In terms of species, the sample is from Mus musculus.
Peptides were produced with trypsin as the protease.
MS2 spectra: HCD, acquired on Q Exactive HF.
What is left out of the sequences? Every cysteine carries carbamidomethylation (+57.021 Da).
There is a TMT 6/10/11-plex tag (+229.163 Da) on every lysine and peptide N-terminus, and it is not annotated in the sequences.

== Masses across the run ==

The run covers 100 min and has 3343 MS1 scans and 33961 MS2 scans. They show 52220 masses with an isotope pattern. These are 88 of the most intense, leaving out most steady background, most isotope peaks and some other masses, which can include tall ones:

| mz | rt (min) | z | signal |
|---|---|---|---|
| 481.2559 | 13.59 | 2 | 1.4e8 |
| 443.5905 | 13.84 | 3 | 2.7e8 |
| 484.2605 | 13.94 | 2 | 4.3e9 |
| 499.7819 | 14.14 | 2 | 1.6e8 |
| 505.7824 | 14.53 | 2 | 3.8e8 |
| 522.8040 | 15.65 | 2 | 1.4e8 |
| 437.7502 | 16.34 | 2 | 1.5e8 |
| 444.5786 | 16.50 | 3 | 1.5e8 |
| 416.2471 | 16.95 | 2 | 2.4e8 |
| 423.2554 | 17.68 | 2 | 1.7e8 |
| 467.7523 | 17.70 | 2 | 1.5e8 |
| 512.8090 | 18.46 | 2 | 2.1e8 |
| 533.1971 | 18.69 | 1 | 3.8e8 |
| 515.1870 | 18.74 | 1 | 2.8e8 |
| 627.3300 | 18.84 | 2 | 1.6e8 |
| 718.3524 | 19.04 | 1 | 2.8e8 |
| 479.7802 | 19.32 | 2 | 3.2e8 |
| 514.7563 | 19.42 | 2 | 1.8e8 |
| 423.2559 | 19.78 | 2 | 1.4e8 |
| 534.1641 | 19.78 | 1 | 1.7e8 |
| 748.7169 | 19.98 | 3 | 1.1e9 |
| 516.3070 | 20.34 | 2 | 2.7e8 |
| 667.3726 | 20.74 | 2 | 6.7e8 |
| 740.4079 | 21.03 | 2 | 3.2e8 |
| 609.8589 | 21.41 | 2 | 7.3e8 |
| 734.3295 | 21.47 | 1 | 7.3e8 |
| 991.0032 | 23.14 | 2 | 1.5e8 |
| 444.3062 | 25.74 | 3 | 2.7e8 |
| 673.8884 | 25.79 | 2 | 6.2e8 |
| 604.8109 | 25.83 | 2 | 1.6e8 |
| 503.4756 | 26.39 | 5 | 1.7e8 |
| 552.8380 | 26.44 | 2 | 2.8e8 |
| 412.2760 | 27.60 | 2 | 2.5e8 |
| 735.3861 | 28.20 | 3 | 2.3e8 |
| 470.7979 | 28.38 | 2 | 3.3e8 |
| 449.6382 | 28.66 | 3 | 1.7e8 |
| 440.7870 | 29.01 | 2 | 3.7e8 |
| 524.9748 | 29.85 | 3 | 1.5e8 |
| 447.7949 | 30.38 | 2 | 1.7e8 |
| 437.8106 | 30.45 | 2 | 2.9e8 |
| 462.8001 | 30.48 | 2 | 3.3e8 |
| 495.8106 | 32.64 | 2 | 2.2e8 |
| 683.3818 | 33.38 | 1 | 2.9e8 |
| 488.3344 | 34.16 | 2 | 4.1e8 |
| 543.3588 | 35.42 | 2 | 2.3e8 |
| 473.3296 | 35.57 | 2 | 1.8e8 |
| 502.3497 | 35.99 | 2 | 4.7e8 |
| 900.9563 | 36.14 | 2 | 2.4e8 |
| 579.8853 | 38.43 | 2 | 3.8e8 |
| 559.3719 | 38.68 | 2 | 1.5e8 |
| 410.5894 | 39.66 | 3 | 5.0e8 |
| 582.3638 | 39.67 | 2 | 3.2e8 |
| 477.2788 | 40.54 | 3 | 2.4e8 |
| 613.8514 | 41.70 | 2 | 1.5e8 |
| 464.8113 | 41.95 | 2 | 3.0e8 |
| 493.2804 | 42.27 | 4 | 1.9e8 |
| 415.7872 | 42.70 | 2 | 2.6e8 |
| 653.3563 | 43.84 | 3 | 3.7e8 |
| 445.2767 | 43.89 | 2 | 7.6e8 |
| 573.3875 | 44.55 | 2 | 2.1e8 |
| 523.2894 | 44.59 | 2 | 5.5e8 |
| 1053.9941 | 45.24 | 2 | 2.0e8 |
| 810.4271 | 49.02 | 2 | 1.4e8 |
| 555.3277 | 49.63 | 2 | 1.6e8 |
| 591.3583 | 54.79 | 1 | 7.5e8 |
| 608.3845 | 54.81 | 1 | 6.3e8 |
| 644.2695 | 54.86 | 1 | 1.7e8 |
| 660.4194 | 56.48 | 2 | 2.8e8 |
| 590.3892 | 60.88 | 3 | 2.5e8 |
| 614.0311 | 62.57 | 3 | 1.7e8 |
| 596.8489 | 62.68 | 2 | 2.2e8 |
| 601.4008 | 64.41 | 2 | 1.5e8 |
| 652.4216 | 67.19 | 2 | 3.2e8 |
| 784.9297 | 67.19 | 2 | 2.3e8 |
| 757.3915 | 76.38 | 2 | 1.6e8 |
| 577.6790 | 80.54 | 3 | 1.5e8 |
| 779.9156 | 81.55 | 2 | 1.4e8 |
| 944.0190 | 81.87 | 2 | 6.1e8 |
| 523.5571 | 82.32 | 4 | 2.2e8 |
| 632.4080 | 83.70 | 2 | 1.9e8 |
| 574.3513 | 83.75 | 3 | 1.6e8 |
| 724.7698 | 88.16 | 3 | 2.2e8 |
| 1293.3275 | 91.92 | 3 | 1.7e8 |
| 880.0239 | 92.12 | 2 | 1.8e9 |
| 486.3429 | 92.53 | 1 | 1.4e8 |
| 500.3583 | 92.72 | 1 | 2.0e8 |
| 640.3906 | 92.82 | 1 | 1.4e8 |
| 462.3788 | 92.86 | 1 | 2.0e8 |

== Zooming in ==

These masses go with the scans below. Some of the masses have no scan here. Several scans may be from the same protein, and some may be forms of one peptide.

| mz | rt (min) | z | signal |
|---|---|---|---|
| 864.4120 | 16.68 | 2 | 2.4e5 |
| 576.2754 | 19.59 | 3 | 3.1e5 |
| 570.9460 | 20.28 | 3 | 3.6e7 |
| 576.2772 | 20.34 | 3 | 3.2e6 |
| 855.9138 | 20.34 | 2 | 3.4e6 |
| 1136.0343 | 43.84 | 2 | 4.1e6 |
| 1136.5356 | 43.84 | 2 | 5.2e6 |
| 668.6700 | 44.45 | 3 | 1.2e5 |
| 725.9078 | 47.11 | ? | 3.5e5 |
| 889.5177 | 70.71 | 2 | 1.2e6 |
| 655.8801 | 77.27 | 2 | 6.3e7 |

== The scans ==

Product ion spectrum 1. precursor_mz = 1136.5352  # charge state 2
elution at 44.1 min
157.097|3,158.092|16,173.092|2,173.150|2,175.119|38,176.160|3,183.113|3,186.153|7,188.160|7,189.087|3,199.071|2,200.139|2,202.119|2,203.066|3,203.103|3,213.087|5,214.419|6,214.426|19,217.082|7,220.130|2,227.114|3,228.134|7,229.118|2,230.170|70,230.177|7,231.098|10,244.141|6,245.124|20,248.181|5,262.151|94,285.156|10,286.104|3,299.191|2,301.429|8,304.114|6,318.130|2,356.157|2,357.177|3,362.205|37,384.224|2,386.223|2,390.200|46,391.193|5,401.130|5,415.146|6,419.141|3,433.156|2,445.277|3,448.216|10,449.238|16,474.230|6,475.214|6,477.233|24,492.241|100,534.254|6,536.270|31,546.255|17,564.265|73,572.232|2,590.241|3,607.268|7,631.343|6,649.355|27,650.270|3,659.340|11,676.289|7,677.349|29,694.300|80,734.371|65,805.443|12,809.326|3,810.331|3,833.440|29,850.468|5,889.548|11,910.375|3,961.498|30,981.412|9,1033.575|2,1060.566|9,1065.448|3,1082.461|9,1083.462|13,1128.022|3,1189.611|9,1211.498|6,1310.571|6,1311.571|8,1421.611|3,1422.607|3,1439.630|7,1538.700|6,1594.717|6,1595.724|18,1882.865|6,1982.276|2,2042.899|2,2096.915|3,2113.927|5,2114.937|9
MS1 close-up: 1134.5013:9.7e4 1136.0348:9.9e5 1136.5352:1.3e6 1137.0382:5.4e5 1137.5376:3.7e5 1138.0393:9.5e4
Ion assignments:
  175.119 y1 +R
  262.151 y2 +S
  391.193 y3 +E
  492.241 y4 +T
  607.268 y5 +D
  694.300 y6 +S
  809.326 y7 +D
  910.375 y8 +T
  981.412 y9 +A
  1082.461 y10 +T
  1211.498 y11 +E
  1310.571 y12 +V
  1594.717 y15 +GVQ
  390.200 b1 +C
  477.233 b2 +S
  564.265 b3 +S
  677.349 b4 +I
  734.371 b5 +G
  833.440 b6 +V
  961.498 b7 +Q
  1060.566 b8 +V
  1189.611 b9 +E
  158.092 y1-NH3
  244.141 y2-H2O
  245.124 y2-NH3
  474.230 y4-H2O
  475.214 y4-NH3
  590.241 y5-NH3
  676.289 y6-H2O
  1421.611 y13-NH3
  546.255 b3-H2O
  659.340 b4-H2O
  362.205 a1
  449.238 a2
  536.270 a3
  649.355 a4
  805.443 a6
  157.097 int(GV)
  173.092 int(TA)
  189.087 int(TD-CO)
  199.071 int(TD-H2O)
  200.139 int(VQ-CO)
  203.066 int(DS)
  203.103 int(ET-CO)
  213.087 int(ET-H2O)
  217.082 int(TD)
  228.134 int(VQ)
  229.118 int(VE)
  231.098 int(ET)
  285.156 int(GVQ)
  286.104 int(TDS-H2O)
  304.114 int(TDS)
  318.130 int(TES)
  357.177 int(QVE)
  384.224 int(GVQV)
  419.141 int(TDSD)
  433.156 int(SDTE)
  230.170 cleaved tag
  810.331 y7 13C
  1083.462 y10 13C
  1311.571 y12 13C
  1422.607 y13-NH3 13C
  1595.724 y15 13C
Possible sequences: {"CSSIGVQVETATDSDTESR picked at isotope +1": "confident"}

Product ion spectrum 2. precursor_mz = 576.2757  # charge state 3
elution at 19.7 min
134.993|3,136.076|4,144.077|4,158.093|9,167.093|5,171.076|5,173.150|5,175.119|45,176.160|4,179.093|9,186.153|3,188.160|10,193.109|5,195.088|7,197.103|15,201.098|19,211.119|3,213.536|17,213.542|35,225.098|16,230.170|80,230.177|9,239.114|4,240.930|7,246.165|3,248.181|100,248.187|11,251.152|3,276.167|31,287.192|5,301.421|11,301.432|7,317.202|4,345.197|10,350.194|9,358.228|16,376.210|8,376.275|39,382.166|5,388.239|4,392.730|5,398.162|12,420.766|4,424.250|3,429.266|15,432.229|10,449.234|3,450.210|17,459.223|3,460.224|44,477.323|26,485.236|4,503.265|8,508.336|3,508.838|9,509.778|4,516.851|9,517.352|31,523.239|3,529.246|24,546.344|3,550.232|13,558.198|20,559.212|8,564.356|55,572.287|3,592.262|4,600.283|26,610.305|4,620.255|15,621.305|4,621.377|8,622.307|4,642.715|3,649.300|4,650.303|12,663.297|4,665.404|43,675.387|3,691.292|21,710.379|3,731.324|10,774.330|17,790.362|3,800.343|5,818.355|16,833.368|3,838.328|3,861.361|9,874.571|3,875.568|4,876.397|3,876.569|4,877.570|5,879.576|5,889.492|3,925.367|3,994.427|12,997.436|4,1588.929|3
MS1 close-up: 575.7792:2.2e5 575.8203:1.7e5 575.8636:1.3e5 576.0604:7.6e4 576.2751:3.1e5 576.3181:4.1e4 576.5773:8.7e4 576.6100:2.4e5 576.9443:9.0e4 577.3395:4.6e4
Ion assignments:
  376.275 y1 +K
  477.323 y2 +T
  564.356 y3 +S
  665.404 y4 +T
  889.492 y6 +SH
  345.197 b1 +D
  460.224 b2 +D
  620.255 b3 +C
  691.292 b4 +A
  838.328 b5 +M[+15.9949]
  925.367 b6 +S
  546.344 y3-H2O
  392.730 y5-H2O++
  774.330 b5-CH4SO
  861.361 b6-CH4SO
  317.202 a1
  432.229 a2
  592.262 a3
  663.297 a4
  230.170 cleaved tag
Possible sequences: {"DDCAM[+15.9949]SHTSTK": "confident"}

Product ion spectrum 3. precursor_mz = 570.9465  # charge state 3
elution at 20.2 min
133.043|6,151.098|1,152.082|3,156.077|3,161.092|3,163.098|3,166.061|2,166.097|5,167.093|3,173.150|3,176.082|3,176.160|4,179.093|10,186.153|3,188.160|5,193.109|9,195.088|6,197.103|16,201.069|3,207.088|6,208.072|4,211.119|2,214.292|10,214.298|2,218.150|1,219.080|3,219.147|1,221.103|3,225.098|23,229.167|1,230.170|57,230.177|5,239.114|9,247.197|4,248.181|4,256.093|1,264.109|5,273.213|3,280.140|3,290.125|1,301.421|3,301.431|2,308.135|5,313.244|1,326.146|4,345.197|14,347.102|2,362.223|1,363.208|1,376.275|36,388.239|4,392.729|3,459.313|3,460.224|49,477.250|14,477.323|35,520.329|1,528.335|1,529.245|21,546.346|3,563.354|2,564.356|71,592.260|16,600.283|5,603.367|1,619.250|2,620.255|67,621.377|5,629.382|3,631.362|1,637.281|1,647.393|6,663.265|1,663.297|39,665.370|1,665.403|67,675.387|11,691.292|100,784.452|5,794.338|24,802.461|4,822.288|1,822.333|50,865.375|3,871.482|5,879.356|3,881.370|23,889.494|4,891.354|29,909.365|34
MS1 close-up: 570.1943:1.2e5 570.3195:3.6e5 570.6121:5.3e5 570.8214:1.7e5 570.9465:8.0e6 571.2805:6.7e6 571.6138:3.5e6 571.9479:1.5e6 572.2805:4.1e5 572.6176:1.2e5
Against scan 2, the neutral mass is about 15.99 Da lighter. Shared peaks include that scan's b2, b3, b4, y1, y2, y3, y4 and y6. Shifted by that mass: that scan's b5 to 822.333, b6 to 909.365.
Ion assignments:
  376.275 y1 +K
  477.323 y2 +T
  564.356 y3 +S
  665.403 y4 +T
  802.461 y5 +H
  889.494 y6 +S
  345.197 b1 +D
  460.224 b2 +D
  620.255 b3 +C
  691.292 b4 +A
  822.333 b5 +M
  909.365 b6 +S
  459.313 y2-H2O
  546.346 y3-H2O
  647.393 y4-H2O
  784.452 y5-H2O
  392.729 y5-H2O++
  871.482 y6-H2O
  891.354 b6-H2O
  592.260 a3
  663.297 a4
  794.338 a5
  881.370 a6
  197.103 int(SH-CO)
  201.069 int(MS-H2O)
  207.088 int(SH-H2O)
  211.119 int(HT-CO)
  219.080 int(MS)
  221.103 int(HT-H2O)
  225.098 int(SH)
  239.114 int(HT)
  308.135 int(SHT-H2O)
  326.146 int(SHT)
  347.102 int(DCA)
  133.043 imm(C(cam))
  230.170 cleaved tag
Possible sequences: {"DDCAMSHTSTK": "confident"}

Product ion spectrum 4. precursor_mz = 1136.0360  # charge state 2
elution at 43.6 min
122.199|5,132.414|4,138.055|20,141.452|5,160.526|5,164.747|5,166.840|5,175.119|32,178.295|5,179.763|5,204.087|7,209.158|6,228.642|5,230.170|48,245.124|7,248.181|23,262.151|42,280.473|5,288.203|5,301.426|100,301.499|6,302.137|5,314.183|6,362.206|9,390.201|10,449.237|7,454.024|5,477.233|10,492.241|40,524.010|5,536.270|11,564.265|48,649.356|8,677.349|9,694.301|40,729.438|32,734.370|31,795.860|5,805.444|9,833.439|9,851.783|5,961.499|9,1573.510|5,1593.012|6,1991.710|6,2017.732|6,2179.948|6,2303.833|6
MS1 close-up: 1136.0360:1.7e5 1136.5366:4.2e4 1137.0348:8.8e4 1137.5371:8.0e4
Ion assignments:
  175.119 y1 +R
  262.151 y2 +S
  492.241 y4 +TE
  694.301 y6 +SD
  390.201 b1 +C
  477.233 b2 +S
  564.265 b3 +S
  677.349 b4 +I
  734.370 b5 +G
  833.439 b6 +V
  961.499 b7 +Q
  245.124 y2-NH3
  362.206 a1
  449.237 a2
  536.270 a3
  649.356 a4
  805.444 a6
  302.137 int(ETA)
  230.170 cleaved tag
Possible sequences: {"CSSIGVQVETATDSDTESR": "confident"}

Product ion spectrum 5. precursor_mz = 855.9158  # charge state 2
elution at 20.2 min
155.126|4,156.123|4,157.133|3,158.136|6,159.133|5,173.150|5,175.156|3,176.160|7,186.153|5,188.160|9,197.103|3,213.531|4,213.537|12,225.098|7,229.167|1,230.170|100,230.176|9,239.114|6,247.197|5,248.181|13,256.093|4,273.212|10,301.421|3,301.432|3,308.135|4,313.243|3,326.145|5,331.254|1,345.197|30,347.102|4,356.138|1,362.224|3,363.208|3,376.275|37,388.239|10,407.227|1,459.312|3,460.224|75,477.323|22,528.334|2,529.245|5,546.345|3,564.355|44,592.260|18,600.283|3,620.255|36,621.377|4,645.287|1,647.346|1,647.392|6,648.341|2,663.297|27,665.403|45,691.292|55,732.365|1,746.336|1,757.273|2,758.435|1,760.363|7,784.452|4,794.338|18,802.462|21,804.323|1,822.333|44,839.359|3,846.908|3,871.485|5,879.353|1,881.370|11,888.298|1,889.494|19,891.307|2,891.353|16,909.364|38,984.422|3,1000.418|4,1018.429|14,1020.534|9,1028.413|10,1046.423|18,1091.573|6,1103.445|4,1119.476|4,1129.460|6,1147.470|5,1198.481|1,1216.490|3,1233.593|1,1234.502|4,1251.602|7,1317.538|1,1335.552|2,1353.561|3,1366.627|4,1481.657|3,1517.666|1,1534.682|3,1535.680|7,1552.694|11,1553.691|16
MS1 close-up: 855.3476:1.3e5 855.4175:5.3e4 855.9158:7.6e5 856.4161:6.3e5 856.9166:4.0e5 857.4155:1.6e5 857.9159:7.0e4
The same neutral mass as scan 3, at another charge and at about the same time. Recurring here: that scan's b5, b6, y1, y2, y3, y4, y5 and y6.
Ion assignments:
  376.275 y1 +K
  477.323 y2 +T
  564.355 y3 +S
  665.403 y4 +T
  802.462 y5 +H
  889.494 y6 +S
  1020.534 y7 +M
  1091.573 y8 +A
  1251.602 y9 +C
  1366.627 y10 +D
  345.197 b1 +D
  460.224 b2 +D
  620.255 b3 +C
  691.292 b4 +A
  822.333 b5 +M
  909.364 b6 +S
  1046.423 b7 +H
  1147.470 b8 +T
  1234.502 b9 +S
  1335.552 b10 +T
  459.312 y2-H2O
  546.345 y3-H2O
  647.392 y4-H2O
  784.452 y5-H2O
  871.485 y6-H2O
  1233.593 y9-H2O
  804.323 b5-H2O
  891.353 b6-H2O
  1028.413 b7-H2O
  1129.460 b8-H2O
  1216.490 b9-H2O
  1317.538 b10-H2O
  592.260 a3
  663.297 a4
  794.338 a5
  881.370 a6
  1018.429 a7
  1119.476 a8
  846.908 prec-H2O++
  197.103 int(SH-CO)
  225.098 int(SH)
  239.114 int(HT)
  308.135 int(SHT-H2O)
  326.145 int(SHT)
  347.102 int(DCA)
  356.138 int(MSH)
  230.170 cleaved tag
Possible sequences: {"DDCAMSHTSTK": "confident"}

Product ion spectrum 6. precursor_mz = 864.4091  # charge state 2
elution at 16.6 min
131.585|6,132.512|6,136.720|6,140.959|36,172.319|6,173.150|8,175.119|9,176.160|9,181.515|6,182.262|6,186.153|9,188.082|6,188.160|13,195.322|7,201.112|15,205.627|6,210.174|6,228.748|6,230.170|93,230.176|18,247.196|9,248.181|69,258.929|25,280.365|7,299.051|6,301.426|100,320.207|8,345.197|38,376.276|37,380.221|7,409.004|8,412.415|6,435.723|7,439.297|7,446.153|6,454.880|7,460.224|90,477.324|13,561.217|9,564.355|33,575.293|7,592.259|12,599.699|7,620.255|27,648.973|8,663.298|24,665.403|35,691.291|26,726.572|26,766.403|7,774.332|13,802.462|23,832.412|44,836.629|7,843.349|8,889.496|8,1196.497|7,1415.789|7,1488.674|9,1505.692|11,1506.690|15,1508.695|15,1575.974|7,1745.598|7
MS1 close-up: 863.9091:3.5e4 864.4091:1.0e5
Ion assignments:
  376.276 y1 +K
  477.324 y2 +T
  564.355 y3 +S
  665.403 y4 +T
  802.462 y5 +H
  889.496 y6 +S
  345.197 b1 +D
  460.224 b2 +D
  620.255 b3 +C
  691.291 b4 +A
  774.332 b5-CH4SO
  592.259 a3
  663.298 a4
  230.170 cleaved tag
Possible sequences: {"DDCAM[+15.9949]SHTSTK picked at isotope +1": "confident"}

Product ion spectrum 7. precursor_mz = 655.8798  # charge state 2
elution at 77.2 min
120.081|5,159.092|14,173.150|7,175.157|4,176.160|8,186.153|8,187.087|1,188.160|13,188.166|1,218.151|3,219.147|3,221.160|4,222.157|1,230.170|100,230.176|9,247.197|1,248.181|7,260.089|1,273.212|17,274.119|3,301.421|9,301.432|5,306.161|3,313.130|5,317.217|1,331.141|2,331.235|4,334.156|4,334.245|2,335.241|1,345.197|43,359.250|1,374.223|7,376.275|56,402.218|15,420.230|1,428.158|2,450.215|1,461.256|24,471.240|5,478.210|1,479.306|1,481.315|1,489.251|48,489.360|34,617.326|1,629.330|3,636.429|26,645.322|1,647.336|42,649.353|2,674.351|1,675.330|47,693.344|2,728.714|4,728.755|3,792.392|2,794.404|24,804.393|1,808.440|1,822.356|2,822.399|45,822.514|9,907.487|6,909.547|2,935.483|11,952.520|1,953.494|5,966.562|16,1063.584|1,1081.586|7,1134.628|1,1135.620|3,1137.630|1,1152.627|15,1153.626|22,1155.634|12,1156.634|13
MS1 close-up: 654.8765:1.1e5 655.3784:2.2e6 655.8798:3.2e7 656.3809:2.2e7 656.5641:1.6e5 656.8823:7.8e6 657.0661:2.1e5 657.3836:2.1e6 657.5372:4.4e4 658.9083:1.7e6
Ion assignments:
  376.275 y1 +K
  489.360 y2 +L
  636.429 y3 +F
  822.514 y4 +W
  909.547 y5 +S
  966.562 y6 +G
  345.197 b1 +D
  402.218 b2 +G
  489.251 b3 +S
  675.330 b4 +W
  822.399 b5 +F
  935.483 b6 +L
  359.250 y1-NH3
  471.240 b3-H2O
  804.393 b5-H2O
  374.223 a2
  461.256 a3
  647.336 a4
  794.404 a5
  907.487 a6
  274.119 int(SW)
  306.161 int(WF-CO)
  313.130 int(GSW-H2O)
  331.141 int(GSW)
  334.156 int(WF)
  478.210 int(GSWF)
  120.081 imm(F)
  159.092 imm(W)
  230.170 cleaved tag
Possible sequences: {"DGSWFLK": "confident"}

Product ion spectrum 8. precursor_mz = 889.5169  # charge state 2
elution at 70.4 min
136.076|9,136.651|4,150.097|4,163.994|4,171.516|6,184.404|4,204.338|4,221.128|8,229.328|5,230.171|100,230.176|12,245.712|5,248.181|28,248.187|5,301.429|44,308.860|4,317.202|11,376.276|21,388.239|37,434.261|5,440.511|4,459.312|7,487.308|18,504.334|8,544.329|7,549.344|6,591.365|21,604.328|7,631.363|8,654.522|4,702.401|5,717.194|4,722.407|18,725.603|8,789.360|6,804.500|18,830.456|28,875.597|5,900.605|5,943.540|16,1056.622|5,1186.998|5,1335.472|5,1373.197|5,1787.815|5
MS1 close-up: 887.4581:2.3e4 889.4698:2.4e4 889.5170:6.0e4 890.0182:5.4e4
Ion assignments:
  376.276 y1 +K
  504.334 y2 +Q
  591.365 y3 +S
  722.407 y4 +M
  317.202 b1 +S
  388.239 b2 +A
  487.308 b3 +V
  544.329 b4 +G
  631.363 b5 +S
  702.401 b6 +A
  830.456 b7 +Q
  943.540 b8 +L
  1056.622 b9 +L
  459.312 a3
  230.171 cleaved tag
Possible sequences: {"SAVGSAQLLMSQK": "confident"}

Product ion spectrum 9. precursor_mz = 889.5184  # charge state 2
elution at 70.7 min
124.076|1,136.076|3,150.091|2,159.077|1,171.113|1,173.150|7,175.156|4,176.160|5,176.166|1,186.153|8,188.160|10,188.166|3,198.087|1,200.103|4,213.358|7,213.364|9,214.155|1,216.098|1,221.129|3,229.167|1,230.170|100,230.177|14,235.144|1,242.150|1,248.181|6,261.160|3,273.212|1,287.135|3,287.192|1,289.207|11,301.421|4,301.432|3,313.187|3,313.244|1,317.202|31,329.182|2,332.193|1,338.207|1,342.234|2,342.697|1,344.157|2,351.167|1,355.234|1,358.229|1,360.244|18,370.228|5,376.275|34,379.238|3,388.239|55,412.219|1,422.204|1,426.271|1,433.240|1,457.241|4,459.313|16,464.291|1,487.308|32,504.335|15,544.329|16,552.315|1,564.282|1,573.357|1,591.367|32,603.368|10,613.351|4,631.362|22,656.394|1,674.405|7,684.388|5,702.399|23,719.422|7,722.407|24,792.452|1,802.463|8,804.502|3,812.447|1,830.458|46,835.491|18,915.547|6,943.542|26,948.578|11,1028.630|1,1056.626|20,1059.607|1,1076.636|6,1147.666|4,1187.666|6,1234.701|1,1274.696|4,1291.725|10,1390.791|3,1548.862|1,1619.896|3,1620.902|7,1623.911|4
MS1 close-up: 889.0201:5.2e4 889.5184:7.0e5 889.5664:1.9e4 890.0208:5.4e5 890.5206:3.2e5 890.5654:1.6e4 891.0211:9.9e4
The same precursor as scan 8 and at about the same time. The peaks in common include that scan's b6, b7, b8, b9, y1, y2, y3 and y4.
Ion assignments:
  376.275 y1 +K
  504.335 y2 +Q
  591.367 y3 +S
  722.407 y4 +M
  835.491 y5 +L
  948.578 y6 +L
  1076.636 y7 +Q
  1147.666 y8 +A
  1234.701 y9 +S
  1291.725 y10 +G
  1390.791 y11 +V
  317.202 b1 +S
  388.239 b2 +A
  487.308 b3 +V
  544.329 b4 +G
  631.362 b5 +S
  702.399 b6 +A
  830.458 b7 +Q
  943.542 b8 +L
  1056.626 b9 +L
  1187.666 b10 +M
  1274.696 b11 +S
  573.357 y3-H2O
  1059.607 y7-NH3
  370.228 b2-H2O
  613.351 b5-H2O
  684.388 b6-H2O
  812.447 b7-H2O
  289.207 a1
  360.244 a2
  459.313 a3
  603.368 a5
  674.405 a6
  802.463 a7
  915.547 a8
  1028.630 a9
  159.077 int(SA)
  171.113 int(AV)
  198.087 int(SQ-H2O)
  200.103 int(AQ)
  214.155 int(QL-CO)
  216.098 int(SQ)
  242.150 int(QL)
  287.135 int(SAQ)
  313.187 int(AQL)
  344.157 int(GSAQ)
  355.234 int(QLL)
  426.271 int(AQLL)
  230.170 cleaved tag
Possible sequences: {"SAVGSAQLLMSQK": "confident"}

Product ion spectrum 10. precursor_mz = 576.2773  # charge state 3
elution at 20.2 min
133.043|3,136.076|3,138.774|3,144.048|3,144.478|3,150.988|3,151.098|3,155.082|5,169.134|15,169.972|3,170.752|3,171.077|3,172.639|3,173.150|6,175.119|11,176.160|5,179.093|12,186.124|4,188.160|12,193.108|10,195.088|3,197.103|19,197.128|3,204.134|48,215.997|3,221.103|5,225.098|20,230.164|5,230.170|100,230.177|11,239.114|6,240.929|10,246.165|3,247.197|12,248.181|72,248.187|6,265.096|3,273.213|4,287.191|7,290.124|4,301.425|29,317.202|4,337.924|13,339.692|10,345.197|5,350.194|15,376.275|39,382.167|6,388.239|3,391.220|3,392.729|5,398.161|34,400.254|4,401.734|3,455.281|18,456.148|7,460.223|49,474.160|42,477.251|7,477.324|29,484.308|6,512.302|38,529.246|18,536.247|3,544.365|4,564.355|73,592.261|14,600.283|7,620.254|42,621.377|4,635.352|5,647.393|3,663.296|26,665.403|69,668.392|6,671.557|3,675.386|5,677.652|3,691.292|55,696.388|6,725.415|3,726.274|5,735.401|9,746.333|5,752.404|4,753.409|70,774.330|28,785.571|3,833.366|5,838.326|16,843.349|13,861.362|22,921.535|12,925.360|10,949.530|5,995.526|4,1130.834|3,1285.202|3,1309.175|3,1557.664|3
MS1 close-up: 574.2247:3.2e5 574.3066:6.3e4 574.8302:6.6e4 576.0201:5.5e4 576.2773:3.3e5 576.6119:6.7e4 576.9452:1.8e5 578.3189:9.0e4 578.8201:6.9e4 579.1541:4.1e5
Same precursor as scan 2 and at about the same time. Recurring here: that scan's b3, b4, b5, b6, y1, y2, y3 and y4.
Ion assignments:
  376.275 y1 +K
  477.324 y2 +T
  564.355 y3 +S
  665.403 y4 +T
  401.734 y5++ +H
  345.197 b1 +D
  460.223 b2 +D
  620.254 b3 +C
  691.292 b4 +A
  838.326 b5 +M[+15.9949]
  925.360 b6 +S
  647.393 y4-H2O
  392.729 y5-H2O++
  774.330 b5-CH4SO
  861.362 b6-CH4SO
  317.202 a1
  592.261 a3
  663.296 a4
  133.043 imm(C(cam))
  230.170 cleaved tag
Possible sequences: {"DDCAM[+15.9949]SHTSTK": "confident"}

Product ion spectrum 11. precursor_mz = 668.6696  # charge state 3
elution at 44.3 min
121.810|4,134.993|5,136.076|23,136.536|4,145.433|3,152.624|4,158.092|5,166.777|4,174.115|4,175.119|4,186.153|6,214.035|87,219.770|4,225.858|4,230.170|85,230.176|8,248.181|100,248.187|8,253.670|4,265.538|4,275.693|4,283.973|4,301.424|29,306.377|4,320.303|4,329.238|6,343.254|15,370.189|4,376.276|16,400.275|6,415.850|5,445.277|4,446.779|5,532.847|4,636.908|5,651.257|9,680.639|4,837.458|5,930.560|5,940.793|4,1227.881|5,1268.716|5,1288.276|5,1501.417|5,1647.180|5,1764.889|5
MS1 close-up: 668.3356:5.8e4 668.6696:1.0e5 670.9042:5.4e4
Ion assignments: no ion series assigned
Possible sequences: unknown

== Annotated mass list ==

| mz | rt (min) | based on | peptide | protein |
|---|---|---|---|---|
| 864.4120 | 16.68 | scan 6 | DDCAM[+15.9949]SHTSTK picked at isotope +1 | Dlgap2 |
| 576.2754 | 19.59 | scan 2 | DDCAM[+15.9949]SHTSTK | Dlgap2 |
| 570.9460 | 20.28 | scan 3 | DDCAMSHTSTK | Dlgap2 |
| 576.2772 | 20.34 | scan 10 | DDCAM[+15.9949]SHTSTK | Dlgap2 |
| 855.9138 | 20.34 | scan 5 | DDCAMSHTSTK | Dlgap2 |
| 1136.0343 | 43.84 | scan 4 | CSSIGVQVETATDSDTESR | a variant or close relative of Dlgap2 |
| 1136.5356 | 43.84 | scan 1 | CSSIGVQVETATDSDTESR picked at isotope +1 | a variant or close relative of Dlgap2 |
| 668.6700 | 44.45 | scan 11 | unknown | - |
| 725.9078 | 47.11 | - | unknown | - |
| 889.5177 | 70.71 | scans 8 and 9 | SAVGSAQLLMSQK | Dlgap2 (or a close relative) |
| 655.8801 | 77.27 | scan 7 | DGSWFLK | Dlgap2 |

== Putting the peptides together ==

- Scans 1, 2, 3, 4, 5, 6, 7, 8, 9 and 10: 4 peptides of Disks large-associated protein 2 (Dlgap2, Q8BJ42) or of its close relatives.